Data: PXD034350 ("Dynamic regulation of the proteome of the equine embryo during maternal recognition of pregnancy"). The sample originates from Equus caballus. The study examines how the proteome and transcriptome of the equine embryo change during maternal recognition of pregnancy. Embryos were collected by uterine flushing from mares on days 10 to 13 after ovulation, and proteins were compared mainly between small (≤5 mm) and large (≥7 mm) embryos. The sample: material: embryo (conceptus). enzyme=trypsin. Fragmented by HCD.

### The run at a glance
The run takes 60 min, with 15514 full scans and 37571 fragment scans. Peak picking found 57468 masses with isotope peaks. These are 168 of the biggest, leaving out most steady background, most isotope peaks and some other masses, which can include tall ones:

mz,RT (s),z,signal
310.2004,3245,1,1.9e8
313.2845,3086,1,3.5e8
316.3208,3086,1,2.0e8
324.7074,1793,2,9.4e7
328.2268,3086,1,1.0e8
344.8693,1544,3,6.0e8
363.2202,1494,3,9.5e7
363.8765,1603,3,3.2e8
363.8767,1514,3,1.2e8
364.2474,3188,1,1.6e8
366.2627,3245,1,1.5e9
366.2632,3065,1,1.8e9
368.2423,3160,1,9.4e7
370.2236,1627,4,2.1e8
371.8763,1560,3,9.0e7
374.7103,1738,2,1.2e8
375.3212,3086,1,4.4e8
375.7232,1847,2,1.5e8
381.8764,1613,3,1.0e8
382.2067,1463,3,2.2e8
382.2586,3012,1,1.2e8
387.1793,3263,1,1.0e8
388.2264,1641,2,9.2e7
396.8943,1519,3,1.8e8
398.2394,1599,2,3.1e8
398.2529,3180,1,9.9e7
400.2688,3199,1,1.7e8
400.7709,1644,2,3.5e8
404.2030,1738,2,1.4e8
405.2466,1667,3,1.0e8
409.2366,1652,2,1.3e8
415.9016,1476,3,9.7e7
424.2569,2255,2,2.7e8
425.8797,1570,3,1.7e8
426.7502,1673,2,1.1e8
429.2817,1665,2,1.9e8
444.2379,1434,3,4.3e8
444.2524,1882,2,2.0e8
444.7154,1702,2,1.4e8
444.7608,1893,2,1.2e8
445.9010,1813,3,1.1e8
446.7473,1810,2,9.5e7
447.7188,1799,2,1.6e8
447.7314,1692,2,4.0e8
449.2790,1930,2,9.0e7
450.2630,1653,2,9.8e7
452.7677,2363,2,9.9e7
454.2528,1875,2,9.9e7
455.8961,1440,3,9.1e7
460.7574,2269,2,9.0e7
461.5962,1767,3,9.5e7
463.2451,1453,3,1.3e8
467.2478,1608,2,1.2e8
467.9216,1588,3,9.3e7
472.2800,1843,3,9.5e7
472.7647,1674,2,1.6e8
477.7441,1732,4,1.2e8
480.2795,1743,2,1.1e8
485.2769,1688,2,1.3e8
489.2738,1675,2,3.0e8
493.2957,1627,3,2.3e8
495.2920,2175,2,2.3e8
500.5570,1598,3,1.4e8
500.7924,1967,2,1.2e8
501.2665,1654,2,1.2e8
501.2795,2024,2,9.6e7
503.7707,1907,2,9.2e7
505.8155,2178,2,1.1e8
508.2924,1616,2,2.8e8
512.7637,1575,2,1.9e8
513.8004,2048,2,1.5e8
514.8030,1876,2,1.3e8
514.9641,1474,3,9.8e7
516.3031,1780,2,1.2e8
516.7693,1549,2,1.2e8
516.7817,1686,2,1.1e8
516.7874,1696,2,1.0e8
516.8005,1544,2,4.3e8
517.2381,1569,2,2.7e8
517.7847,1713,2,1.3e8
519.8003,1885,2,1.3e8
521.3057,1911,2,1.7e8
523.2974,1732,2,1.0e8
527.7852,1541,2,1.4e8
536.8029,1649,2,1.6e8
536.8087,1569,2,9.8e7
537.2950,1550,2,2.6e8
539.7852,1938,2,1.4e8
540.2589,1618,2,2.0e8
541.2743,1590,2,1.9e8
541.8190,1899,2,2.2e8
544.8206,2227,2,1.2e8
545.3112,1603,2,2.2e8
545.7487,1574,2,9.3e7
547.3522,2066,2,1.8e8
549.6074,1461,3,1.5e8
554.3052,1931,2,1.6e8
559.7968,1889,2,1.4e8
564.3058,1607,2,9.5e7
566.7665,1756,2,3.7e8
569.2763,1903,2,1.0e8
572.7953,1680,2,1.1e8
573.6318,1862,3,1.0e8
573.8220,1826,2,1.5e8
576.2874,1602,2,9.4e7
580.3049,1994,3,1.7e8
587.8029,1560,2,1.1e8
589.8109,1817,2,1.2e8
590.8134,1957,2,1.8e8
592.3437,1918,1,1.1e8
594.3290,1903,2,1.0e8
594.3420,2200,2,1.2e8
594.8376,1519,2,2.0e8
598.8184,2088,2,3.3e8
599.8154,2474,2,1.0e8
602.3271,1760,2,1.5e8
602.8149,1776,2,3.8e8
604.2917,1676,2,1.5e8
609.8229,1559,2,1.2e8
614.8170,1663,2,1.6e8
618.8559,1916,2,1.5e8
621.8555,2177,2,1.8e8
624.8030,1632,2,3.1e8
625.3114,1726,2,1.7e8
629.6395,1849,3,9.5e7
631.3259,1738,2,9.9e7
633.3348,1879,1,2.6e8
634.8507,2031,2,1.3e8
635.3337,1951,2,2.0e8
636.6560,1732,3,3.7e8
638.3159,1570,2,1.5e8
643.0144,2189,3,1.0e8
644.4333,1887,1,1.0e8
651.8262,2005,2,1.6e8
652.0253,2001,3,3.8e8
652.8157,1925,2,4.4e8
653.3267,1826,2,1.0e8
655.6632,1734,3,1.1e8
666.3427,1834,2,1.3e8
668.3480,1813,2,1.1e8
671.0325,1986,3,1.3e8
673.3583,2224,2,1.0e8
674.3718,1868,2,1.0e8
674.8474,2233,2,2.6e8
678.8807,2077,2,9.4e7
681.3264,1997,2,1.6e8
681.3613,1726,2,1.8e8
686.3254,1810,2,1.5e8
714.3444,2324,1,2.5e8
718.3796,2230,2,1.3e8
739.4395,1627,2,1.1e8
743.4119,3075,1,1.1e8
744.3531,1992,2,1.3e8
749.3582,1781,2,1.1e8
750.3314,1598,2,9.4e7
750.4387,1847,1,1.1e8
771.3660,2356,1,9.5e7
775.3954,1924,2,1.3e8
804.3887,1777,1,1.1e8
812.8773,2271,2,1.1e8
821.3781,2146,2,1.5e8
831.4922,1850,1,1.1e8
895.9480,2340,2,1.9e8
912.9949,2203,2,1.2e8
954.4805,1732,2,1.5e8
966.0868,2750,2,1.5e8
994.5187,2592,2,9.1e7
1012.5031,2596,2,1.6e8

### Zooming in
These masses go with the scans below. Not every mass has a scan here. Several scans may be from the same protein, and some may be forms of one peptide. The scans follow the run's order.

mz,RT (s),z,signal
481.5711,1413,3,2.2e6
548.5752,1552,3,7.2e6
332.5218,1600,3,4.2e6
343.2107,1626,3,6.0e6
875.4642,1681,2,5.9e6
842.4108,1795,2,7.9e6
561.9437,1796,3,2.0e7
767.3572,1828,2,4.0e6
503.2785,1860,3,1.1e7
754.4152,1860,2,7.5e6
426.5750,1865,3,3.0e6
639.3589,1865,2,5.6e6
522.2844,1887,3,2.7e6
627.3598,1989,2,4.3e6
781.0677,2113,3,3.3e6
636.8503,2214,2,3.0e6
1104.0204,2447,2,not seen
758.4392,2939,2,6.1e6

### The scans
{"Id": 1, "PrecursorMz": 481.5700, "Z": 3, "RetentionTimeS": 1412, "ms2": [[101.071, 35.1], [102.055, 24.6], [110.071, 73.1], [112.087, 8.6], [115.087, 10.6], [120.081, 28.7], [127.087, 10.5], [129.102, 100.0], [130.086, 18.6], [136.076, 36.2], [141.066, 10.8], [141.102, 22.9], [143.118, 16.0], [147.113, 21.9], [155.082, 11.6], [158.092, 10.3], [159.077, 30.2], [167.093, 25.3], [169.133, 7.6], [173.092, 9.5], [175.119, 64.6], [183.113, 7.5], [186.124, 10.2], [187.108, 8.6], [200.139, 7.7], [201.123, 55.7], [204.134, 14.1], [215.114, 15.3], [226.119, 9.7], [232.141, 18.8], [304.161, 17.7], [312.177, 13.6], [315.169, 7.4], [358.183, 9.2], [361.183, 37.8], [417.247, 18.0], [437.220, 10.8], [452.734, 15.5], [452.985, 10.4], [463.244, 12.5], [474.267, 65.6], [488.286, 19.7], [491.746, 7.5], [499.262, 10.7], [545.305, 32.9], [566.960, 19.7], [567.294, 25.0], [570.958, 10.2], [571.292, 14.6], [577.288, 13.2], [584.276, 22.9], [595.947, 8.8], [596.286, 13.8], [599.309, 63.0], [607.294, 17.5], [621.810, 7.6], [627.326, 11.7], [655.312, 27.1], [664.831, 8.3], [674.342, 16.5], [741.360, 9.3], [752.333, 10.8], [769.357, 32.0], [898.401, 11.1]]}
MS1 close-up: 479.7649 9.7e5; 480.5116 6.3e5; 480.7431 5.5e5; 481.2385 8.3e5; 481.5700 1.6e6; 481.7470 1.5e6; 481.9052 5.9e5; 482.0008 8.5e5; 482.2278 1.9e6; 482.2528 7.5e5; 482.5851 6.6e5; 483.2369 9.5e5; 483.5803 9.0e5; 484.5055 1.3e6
Sequence: NSRPEANEALE[Carbamidomethyl]R
Estimated confidence: 70%
Ion assignments:
102.06,Imm-E
112.09,Imm-R-17
158.09,y1-17
175.12,y1
358.18,b3
361.18,y2
437.22,b4-18
474.27,y3
545.31,y4
584.28,b5
655.31,b6
664.83,y11^2
674.34,y5
741.36,a7
752.33,b7-17
769.36,b7
898.40,b8

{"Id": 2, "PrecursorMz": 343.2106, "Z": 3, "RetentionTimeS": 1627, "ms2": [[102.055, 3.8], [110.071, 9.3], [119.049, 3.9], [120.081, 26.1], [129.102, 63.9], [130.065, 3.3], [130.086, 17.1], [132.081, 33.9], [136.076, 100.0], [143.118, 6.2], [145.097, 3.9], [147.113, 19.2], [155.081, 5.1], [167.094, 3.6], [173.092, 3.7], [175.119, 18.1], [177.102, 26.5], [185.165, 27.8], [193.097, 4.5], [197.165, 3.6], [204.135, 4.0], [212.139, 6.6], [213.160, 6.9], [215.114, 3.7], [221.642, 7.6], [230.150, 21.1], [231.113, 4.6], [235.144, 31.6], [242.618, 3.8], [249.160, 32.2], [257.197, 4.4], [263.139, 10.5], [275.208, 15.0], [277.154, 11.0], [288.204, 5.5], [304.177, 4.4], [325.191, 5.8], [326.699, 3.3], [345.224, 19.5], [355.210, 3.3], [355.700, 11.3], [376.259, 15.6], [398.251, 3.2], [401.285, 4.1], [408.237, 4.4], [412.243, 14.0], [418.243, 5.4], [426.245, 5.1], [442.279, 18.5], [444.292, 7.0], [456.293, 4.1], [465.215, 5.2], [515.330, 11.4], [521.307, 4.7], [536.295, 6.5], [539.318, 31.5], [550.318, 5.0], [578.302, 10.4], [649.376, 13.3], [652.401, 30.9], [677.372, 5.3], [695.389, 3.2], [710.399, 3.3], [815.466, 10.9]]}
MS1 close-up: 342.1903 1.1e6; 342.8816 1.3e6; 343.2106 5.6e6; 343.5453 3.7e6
Sequence: IVYLYTKK
Estimated confidence: 99%
Ion assignments:
129.10,y1-18
130.09,y1-17
136.08,Imm-Y
147.11,y1
185.17,a2
213.16,b2
257.20,y2-18
275.21,y2
376.26,y3
408.24,y6^2
521.31,y4-18
539.32,y4
652.40,y5
815.47,y6

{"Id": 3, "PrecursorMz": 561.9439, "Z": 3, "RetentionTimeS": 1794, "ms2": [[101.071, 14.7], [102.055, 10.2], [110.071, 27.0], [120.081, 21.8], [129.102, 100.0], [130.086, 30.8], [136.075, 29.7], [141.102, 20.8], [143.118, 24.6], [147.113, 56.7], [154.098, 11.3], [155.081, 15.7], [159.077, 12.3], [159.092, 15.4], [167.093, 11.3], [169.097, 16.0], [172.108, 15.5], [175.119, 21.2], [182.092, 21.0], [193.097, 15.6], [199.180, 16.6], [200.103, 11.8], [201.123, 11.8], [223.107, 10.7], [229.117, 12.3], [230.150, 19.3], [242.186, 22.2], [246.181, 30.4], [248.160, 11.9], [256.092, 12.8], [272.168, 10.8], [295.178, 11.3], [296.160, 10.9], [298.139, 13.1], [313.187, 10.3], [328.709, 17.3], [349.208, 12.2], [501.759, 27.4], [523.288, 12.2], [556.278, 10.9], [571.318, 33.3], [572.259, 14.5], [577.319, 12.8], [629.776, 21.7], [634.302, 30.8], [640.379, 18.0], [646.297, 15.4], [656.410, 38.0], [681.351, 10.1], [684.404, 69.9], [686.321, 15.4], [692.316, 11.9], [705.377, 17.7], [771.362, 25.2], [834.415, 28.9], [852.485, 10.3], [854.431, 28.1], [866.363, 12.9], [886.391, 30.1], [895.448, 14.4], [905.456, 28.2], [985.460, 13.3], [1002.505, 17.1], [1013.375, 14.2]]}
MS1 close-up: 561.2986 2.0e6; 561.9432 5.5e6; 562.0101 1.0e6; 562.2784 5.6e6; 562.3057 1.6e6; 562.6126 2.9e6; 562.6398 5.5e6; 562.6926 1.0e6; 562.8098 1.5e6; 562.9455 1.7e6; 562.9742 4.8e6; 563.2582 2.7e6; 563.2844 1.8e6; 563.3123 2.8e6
Sequence: QALLDSAVDHGSDEVK
Estimated confidence: 99%
Ion assignments:
101.07,a1
102.06,Imm-E
110.07,Imm-H
129.10,y1-18
130.09,y1-17
147.11,y1
172.11,a2
182.09,b2-18
200.10,b2
246.18,y2
295.18,b3-18
296.16,b3-17
313.19,b3
523.29,b5-18
572.26,y11^2
629.78,y12^2
634.30,y6
646.30,b13-18^2
681.35,b7-18
686.32,y13^2
771.36,y7
886.39,y8
895.45,b9-18
985.46,y9

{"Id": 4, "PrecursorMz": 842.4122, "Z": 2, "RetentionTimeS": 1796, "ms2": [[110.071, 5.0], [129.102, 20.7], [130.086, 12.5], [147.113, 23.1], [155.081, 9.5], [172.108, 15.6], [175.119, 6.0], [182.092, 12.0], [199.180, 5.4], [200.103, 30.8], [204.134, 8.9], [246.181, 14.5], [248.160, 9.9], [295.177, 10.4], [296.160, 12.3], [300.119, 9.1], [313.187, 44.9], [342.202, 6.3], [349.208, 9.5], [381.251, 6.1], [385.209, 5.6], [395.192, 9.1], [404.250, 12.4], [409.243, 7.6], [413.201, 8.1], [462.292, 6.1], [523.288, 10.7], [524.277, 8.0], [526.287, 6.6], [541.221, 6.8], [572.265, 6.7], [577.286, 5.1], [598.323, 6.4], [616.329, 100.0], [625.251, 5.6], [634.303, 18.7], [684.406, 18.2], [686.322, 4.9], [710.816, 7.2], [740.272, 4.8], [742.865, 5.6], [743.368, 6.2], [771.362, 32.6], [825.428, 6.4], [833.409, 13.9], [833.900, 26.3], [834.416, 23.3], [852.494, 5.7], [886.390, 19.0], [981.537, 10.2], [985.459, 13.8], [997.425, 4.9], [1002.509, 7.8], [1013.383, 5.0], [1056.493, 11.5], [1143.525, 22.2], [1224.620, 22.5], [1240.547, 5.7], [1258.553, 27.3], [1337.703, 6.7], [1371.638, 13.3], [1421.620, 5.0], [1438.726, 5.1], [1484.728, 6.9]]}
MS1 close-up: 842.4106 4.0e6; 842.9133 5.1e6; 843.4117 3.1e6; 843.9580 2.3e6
Same neutral mass as scan 3, at another charge and at about the same time. Recurring here: scan 3's y1, y2, y6, y7, y8, y9, y11^2 and y13^2.
Sequence: QALLDSAVDHGSDEVK
Estimated confidence: 99%
Ion assignments:
110.07,Imm-H
129.10,y1-18
130.09,y1-17
147.11,y1
172.11,a2
182.09,b2-18
200.10,b2
246.18,y2
295.18,b3-18
296.16,b3-17
313.19,b3
342.20,internal-LLD
409.24,b4-17
523.29,b5-18
572.27,y11^2
577.29,y5
634.30,y6
686.32,y13^2
710.82,b14-18^2
742.87,y14^2
743.37,y14^2 M+1
771.36,y7
833.41,precursor-18^2
833.90,precursor-17^2
886.39,y8
985.46,y9
1056.49,y10
1143.53,y11
1240.55,y12-18
1258.55,y12
1371.64,y13
1421.62,b14-17
1484.73,y14

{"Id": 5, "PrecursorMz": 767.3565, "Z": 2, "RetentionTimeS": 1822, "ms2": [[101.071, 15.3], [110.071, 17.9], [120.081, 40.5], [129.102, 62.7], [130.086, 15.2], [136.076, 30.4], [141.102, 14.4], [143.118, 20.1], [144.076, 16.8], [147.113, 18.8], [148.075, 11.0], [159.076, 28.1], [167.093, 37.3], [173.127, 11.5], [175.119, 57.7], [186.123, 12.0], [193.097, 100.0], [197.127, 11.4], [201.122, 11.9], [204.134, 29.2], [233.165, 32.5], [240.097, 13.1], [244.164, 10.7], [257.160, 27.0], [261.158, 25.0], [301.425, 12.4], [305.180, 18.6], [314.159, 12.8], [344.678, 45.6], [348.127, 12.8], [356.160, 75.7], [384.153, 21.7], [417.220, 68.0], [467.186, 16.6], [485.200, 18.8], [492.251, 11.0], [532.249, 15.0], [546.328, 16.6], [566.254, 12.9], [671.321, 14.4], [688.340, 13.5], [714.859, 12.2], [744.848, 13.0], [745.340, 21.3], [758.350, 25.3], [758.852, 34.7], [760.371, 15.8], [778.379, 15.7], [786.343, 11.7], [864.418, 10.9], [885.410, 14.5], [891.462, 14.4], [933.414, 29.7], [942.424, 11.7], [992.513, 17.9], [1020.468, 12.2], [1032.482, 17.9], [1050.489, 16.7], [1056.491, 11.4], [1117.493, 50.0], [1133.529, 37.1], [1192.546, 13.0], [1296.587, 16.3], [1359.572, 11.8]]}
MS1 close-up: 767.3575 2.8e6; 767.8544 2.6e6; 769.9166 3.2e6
Sequence: [Carbamidomethyl]-YYTVFDRDQNR
Estimated confidence: 75%
Ion assignments:
101.07,Imm-Q
120.08,Imm-F
136.08,Imm-Y
173.13,internal-TV-28
175.12,y1
193.10,a1
201.12,internal-TV
344.68,y5^2
356.16,a2
384.15,b2
417.22,y3
467.19,b3-18
485.20,b3
532.25,y4
566.25,b4-18
671.32,y5-17
688.34,y5
758.35,precursor-18^2
758.85,precursor-17^2
786.34,y6-17
933.41,y7-17
1032.48,y8-17
1117.49,b8
1133.53,y9-17
1296.59,y10-17
1359.57,b10

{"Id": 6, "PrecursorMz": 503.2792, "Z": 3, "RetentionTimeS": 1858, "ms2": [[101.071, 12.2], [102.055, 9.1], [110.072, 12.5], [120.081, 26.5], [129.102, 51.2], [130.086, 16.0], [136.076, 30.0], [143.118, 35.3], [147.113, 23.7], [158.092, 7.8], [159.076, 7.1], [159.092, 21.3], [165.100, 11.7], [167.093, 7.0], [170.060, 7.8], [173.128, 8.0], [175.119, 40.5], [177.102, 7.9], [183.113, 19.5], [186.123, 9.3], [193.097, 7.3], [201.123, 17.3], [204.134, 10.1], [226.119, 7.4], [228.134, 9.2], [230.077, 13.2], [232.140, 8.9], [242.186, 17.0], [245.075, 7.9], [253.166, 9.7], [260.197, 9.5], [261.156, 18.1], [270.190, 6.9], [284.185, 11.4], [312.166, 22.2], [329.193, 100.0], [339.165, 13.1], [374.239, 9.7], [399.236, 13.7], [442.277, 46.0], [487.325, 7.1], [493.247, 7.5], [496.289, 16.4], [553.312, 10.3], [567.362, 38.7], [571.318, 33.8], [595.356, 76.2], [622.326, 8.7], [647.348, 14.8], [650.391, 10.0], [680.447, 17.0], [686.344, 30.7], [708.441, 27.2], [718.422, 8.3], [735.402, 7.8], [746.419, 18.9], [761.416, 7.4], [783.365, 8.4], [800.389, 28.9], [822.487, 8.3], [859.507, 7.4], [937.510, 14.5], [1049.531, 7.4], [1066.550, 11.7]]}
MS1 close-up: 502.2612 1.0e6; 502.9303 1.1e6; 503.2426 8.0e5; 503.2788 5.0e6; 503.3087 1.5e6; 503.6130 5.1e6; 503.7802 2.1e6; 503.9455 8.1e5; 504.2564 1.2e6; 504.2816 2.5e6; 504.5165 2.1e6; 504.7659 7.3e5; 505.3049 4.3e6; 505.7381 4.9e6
Sequence: LREPVLNDELPGR
Estimated confidence: 99%
Ion assignments:
102.06,Imm-E
158.09,y1-17
165.10,y3^2
175.12,y1
228.13,internal-LN
230.08,internal-ND
232.14,y2
245.08,internal-DE
253.17,b2-17
270.19,b2
312.17,y3-17
329.19,y3
399.24,b3
442.28,y4
496.29,b4
553.31,y5-18
567.36,a5
571.32,y5
595.36,b5
680.45,a6
686.34,y6
708.44,b6
783.37,y7-17
800.39,y7
822.49,b7
937.51,b8
1049.53,b9-17
1066.55,b9

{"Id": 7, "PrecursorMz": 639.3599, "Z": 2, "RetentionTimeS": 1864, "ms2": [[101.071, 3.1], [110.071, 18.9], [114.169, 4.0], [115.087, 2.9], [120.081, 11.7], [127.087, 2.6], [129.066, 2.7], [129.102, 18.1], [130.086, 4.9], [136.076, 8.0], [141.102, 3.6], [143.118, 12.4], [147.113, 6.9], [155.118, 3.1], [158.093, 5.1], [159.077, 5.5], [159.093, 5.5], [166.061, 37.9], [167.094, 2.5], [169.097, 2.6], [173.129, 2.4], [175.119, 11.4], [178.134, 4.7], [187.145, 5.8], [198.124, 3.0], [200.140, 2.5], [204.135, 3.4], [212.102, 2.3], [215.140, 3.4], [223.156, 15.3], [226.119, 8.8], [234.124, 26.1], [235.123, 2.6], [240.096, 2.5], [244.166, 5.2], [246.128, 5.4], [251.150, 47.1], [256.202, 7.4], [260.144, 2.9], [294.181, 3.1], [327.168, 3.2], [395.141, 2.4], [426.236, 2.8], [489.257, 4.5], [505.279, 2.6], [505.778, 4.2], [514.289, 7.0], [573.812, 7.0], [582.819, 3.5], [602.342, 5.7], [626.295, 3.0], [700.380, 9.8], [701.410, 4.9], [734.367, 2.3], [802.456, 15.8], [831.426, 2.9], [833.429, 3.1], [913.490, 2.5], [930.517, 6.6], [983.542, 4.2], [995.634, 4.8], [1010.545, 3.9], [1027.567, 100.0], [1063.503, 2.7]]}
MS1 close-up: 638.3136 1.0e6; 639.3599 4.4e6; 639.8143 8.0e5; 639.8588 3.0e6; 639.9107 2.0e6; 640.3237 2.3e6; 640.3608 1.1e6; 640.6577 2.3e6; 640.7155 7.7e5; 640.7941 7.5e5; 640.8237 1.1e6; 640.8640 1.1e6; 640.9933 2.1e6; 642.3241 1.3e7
Sequence: IHPQTVIAGWR
Estimated confidence: 99%
Ion assignments:
101.07,Imm-Q
110.07,Imm-H
129.07,internal-AG
158.09,y1-17
159.09,Imm-W
175.12,y1
198.12,internal-PQ-28
223.16,a2
226.12,internal-PQ
251.15,b2
327.17,internal-PQT
426.24,internal-PQTV
489.26,y4
505.28,y9-18^2
505.78,y9-17^2
514.29,y9^2
573.81,y10-18^2
582.82,y10^2
602.34,y5
701.41,y6
802.46,y7
913.49,y8-17
930.52,y8
1010.55,y9-17
1027.57,y9

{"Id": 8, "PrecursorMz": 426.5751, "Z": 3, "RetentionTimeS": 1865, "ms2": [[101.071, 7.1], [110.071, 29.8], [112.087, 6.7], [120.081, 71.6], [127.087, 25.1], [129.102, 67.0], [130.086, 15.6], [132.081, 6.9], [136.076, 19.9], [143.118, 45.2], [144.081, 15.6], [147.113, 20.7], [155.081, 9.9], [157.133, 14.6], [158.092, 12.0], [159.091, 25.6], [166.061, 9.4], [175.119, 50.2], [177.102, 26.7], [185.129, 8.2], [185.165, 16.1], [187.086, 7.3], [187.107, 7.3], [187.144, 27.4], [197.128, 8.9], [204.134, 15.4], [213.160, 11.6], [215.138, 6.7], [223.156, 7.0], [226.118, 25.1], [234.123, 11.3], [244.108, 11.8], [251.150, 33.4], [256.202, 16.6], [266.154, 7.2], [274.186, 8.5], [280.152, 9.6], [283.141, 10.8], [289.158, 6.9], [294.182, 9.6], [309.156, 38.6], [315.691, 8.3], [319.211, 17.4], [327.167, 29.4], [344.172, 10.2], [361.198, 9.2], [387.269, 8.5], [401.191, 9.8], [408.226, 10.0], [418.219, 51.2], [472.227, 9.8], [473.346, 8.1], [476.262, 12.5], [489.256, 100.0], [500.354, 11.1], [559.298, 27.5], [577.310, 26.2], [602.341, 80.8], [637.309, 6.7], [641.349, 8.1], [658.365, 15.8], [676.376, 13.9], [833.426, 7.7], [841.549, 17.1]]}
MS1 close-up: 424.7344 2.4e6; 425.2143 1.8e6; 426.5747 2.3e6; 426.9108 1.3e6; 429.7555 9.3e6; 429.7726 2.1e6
Same neutral mass as scan 7, in a different charge state and at about the same time. Shared peaks include that scan's b2, y1, y4 and y5.
Sequence: IHPQTVIAGWR
Estimated confidence: 99%
Ion assignments:
101.07,Imm-Q
110.07,Imm-H
112.09,Imm-R-17
157.13,internal-IA-28
158.09,y1-17
159.09,Imm-W
175.12,y1
185.13,internal-IA
185.17,internal-VI-28
213.16,internal-VI
223.16,a2
226.12,internal-PQ
244.11,internal-GW
251.15,b2
280.15,b5-18^2
289.16,b5^2
309.16,internal-PQT-18
327.17,internal-PQT
344.17,y2-17
361.20,y2
401.19,y3-17
418.22,y3
472.23,y4-17
476.26,b4
489.26,y4
559.30,b5-18
577.31,b5
602.34,y5
658.37,b6-18
676.38,b6

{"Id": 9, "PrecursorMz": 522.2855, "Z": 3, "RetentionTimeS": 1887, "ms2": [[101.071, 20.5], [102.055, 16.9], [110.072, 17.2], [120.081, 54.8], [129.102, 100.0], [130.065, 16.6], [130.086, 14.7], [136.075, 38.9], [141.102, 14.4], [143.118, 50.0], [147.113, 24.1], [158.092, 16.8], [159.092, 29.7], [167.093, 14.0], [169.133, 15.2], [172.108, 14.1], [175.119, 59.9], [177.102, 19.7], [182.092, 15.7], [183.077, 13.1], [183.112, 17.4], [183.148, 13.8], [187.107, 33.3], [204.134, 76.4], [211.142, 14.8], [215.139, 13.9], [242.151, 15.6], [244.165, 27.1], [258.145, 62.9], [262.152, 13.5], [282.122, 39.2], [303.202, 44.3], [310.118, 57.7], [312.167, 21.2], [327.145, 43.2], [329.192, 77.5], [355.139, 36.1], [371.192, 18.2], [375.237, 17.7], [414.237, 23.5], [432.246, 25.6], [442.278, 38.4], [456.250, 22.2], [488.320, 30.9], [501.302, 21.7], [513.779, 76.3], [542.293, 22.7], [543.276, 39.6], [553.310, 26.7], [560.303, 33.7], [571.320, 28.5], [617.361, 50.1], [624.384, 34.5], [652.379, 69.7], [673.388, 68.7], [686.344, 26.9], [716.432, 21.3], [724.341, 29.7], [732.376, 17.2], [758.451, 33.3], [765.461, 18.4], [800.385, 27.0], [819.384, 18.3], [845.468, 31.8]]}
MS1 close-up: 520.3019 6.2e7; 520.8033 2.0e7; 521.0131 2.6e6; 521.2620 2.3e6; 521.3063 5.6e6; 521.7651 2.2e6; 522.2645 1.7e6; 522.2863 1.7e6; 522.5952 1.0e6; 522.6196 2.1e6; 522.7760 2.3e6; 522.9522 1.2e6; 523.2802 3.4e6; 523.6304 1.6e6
Against scan 6, this peptide measures about 57.02 Da heavier. Recurring here: scan 6's y1, y3, y4, y5, y6 and y7. Shifted by that mass: that scan's b3 to 456.25, b4 to 553.31, b5 to 652.38, b6 to 765.46.
Sequence: [Carbamidomethyl]-LREPVLNDELPGR
Estimated confidence: 50%
Other possibilities: LRE[Carbamidomethyl]PVLNDELPGR [20%]
The doubt is over which residue is modified.
Ion assignments (top candidate):
102.06,Imm-E
143.12,a1
158.09,y1-17
175.12,y1
312.17,y3-17
329.19,y3
442.28,y4
456.25,b3
553.31,b4
571.32,y5
624.38,a5
652.38,b5
686.34,y6
765.46,b6
800.39,y7

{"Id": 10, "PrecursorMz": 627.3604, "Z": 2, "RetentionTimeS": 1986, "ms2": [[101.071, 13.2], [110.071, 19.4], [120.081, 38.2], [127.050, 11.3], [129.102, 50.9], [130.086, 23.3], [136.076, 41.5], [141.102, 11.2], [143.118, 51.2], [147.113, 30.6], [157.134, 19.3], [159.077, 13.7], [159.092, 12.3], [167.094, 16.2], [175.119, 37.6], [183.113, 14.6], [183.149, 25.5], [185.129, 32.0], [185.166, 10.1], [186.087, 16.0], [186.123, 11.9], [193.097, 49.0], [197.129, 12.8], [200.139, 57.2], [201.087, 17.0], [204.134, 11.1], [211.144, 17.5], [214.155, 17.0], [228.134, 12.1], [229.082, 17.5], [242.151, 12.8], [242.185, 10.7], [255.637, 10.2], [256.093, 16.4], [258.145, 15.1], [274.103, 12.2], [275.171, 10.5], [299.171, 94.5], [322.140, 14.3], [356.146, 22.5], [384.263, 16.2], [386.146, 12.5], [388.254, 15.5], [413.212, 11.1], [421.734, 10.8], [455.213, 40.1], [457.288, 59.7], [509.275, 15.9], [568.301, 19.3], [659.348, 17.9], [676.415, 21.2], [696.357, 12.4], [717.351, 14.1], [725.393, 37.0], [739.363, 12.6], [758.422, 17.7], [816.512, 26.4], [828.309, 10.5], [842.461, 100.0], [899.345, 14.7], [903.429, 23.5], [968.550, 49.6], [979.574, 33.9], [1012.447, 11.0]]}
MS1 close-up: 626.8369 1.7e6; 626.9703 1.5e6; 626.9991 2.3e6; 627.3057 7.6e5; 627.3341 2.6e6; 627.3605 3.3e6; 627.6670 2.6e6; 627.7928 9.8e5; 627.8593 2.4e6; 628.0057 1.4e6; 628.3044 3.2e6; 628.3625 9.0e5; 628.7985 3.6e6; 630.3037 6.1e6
Sequence: LANIPEEVIQK
Estimated confidence: 99%
Ion assignments:
101.07,Imm-Q
129.10,y1-18
130.09,y1-17
147.11,y1
157.13,a2
185.13,b2
258.15,y2-17
275.17,y2
299.17,b3
356.15,internal-PEE
388.25,y3
421.73,y7^2
455.21,internal-PEEV
568.30,internal-PEEVI
696.36,internal-PEEVIQ
842.46,y7

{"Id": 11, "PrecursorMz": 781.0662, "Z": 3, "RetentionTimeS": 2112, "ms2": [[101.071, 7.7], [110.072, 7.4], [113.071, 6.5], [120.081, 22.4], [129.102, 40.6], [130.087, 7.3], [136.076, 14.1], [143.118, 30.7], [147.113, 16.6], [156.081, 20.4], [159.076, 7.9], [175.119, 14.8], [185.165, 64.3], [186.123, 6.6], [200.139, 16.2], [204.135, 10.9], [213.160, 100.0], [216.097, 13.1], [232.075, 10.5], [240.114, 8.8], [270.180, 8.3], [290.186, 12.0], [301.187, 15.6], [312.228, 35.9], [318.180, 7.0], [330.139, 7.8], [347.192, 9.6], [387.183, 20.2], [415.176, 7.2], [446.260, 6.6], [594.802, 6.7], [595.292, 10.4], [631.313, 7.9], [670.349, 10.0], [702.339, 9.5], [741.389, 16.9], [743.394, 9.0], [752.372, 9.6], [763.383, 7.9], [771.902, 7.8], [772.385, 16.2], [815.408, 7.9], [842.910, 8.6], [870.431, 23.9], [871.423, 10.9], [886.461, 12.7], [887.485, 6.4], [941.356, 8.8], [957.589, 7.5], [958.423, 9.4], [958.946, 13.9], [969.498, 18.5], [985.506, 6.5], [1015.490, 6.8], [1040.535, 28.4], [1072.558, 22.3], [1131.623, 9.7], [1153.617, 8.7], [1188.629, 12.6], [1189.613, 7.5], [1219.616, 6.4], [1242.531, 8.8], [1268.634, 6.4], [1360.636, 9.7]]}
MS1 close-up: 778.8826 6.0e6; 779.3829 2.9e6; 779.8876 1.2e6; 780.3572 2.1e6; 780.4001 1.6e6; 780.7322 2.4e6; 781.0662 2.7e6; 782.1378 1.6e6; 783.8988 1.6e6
Sequence: VLVIGM[Oxidation]GNS[Formyl]GTDIAVEASHVAEK
Estimated confidence: 40%
Other possibilities: VLVIGM[Oxidation]GNSGT[Formyl]DIAVEASHVAEK [35%]
The doubt is over which residue is modified.
Ion assignments (top candidate):
110.07,Imm-H
129.10,y1-18
130.09,y1-17
147.11,y1
159.08,internal-GT
185.17,a2
213.16,b2
270.18,internal-VIG
312.23,b3
347.19,y3
446.26,y4
670.35,y6
741.39,y7
870.43,y8
969.50,y9
1040.54,y10
1153.62,y11

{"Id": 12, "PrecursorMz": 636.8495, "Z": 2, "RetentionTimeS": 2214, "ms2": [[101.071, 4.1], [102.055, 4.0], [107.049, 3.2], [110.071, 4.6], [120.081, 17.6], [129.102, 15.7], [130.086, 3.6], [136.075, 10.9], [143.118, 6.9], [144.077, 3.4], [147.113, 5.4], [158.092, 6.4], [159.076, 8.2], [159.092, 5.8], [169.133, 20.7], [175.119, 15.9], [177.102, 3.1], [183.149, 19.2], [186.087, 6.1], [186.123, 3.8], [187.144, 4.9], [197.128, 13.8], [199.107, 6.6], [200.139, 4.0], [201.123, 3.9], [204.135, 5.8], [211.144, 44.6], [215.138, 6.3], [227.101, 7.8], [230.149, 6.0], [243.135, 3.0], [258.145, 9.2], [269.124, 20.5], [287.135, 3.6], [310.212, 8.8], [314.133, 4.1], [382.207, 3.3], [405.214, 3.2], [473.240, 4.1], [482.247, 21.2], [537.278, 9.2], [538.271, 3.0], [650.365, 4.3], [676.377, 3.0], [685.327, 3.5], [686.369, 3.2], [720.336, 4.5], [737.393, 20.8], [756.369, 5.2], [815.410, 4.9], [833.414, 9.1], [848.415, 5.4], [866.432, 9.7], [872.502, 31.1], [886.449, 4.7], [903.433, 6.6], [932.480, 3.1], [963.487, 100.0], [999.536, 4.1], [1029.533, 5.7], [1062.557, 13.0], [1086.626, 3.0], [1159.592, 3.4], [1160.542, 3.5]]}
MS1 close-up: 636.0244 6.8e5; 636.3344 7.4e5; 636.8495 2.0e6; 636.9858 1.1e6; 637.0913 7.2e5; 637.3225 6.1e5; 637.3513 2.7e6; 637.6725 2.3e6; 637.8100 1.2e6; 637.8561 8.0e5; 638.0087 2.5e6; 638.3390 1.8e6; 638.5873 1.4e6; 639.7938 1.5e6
Sequence: LPVPESISGFAR
Estimated confidence: 99%
Ion assignments:
102.06,Imm-E
120.08,Imm-F
158.09,y1-17
169.13,internal-PV-28
175.12,y1
183.15,a2
197.13,internal-PV
199.11,internal-PE-28
201.12,internal-SI
211.14,b2
227.10,internal-PE
258.15,internal-ISG
310.21,b3
314.13,internal-PES
405.21,internal-ISGF
473.24,y9-18^2
482.25,y9^2
537.28,y5
650.37,y6
737.39,y7
866.43,y8
963.49,y9
1062.56,y10

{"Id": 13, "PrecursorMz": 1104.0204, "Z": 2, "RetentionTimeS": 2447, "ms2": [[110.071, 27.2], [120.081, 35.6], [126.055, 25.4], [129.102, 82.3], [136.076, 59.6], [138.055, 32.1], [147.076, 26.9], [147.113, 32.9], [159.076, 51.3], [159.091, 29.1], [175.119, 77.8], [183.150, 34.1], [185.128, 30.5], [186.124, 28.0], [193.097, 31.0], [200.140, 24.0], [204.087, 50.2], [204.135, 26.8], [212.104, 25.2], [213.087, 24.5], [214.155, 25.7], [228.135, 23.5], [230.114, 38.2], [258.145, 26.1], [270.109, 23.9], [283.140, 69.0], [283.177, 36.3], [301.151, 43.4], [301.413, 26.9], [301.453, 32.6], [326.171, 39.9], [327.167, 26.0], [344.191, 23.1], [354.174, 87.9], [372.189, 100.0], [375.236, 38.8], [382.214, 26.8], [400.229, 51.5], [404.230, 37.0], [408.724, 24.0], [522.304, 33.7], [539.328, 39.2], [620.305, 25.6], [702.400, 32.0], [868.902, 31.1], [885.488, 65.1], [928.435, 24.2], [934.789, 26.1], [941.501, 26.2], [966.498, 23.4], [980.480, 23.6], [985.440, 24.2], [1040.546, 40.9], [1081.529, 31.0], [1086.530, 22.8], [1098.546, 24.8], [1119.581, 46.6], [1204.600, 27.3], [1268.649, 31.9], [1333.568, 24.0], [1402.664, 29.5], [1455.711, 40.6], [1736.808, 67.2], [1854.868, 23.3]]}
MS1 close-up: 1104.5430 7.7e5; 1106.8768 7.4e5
Sequence: SAAAAVPASSC[Carbamidomethyl]DFSPGDLVWAK
Estimated confidence: 90%
Ion assignments:
120.08,Imm-F
129.10,y1-18
147.11,y1
159.08,b2
159.09,Imm-W
200.14,y2-18
212.10,b3-18
230.11,b3
270.11,internal-PGD
283.14,b4-18
301.15,b4
344.19,a5
354.17,b5-18
372.19,b5
404.23,y3
868.90,y16^2
885.49,y8
1119.58,y10
1736.81,y16

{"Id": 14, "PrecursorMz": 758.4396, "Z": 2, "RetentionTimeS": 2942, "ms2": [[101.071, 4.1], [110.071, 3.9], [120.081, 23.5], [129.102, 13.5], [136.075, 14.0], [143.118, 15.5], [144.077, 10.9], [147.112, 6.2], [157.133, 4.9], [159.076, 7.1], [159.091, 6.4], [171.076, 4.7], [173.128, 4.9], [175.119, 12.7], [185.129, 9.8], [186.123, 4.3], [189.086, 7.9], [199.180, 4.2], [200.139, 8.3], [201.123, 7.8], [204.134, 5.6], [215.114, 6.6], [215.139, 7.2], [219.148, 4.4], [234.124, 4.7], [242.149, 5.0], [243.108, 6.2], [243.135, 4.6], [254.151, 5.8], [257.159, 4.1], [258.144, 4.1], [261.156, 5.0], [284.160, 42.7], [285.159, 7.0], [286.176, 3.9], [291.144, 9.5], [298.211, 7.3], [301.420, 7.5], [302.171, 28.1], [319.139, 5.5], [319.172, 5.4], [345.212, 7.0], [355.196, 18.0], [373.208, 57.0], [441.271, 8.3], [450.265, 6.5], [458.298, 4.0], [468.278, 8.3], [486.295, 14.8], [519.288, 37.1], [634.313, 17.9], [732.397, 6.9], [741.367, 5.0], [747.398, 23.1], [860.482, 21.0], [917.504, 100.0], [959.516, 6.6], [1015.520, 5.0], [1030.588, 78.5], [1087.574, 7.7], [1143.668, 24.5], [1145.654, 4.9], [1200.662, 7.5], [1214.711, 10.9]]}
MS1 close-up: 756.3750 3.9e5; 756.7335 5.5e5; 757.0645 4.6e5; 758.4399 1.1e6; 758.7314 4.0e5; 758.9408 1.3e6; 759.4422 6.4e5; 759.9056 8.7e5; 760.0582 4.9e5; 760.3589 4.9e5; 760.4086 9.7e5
Sequence: STLAIIGLIDSLGSR
Estimated confidence: 99%
Ion assignments:
157.13,internal-LA-28
171.08,b2-18
173.13,internal-SL-28
175.12,y1
185.13,internal-LA
189.09,b2
201.12,internal-SL
215.14,internal-TL
258.14,internal-SLG
284.16,b3-18
286.18,internal-TLA
298.21,internal-LAI
302.17,b3
319.17,y3
345.21,a4
355.20,b4-18
373.21,b4
458.30,a5
468.28,b5-18
486.30,b5
519.29,y5
634.31,y6
747.40,y7
860.48,y8
917.50,y9
1030.59,y10
1143.67,y11
1214.71,y12

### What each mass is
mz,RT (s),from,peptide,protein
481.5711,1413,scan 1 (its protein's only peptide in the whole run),NSRPEANEALE[Carbamidomethyl]R (uncertain),"CLIC4, if the peptide is right (rests on one peptide)"
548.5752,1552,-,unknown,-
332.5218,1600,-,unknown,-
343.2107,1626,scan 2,IVYLYTKK,RPL34
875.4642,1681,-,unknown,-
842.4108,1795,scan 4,QALLDSAVDHGSDEVK,CCT2
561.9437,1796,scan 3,QALLDSAVDHGSDEVK,CCT2
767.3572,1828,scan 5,[Carbamidomethyl]-YYTVFDRDQNR (uncertain),"CTSD, if the peptide is right"
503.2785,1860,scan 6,LREPVLNDELPGR,FMO1
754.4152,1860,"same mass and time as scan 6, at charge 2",LREPVLNDELPGR,FMO1
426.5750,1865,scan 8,IHPQTVIAGWR,CCT2
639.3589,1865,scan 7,IHPQTVIAGWR,CCT2
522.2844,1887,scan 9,[Carbamidomethyl]-LREPVLNDELPGR (uncertain),"FMO1, if the peptide is right"
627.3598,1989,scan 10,LANIPEEVIQK,MSH6
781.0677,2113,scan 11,VLVIGM[Oxidation]GNS[Formyl]GTDIAVEASHVAEK (only a guess),"FMO1, if the peptide is right"
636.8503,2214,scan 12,LPVPESISGFAR,CISD2
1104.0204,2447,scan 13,SAAAAVPASSC[Carbamidomethyl]DFSPGDLVWAK,a variant or close relative of MSH6
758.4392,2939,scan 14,STLAIIGLIDSLGSR,FMO1

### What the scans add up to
- Scans 3, 4, 7 and 8: 2 peptides of T-complex protein 1 subunit beta (CCT2, A0A3Q2GXR2). These scans cover residues 121-131 and 139-154 of its 538 residues.
- Scans 6 and 14: 2 peptides of Dimethylaniline monooxygenase [N-oxide-forming] (FMO1, A0A3Q2H2F7). These scans cover residues 279-291 and 364-378 of its 531 residues. Scans 9 and 11 may belong here too.
- Scans 10 and 13: 2 peptides of DNA mismatch repair protein (MSH6, A0A3Q2ID12) or of its close relatives.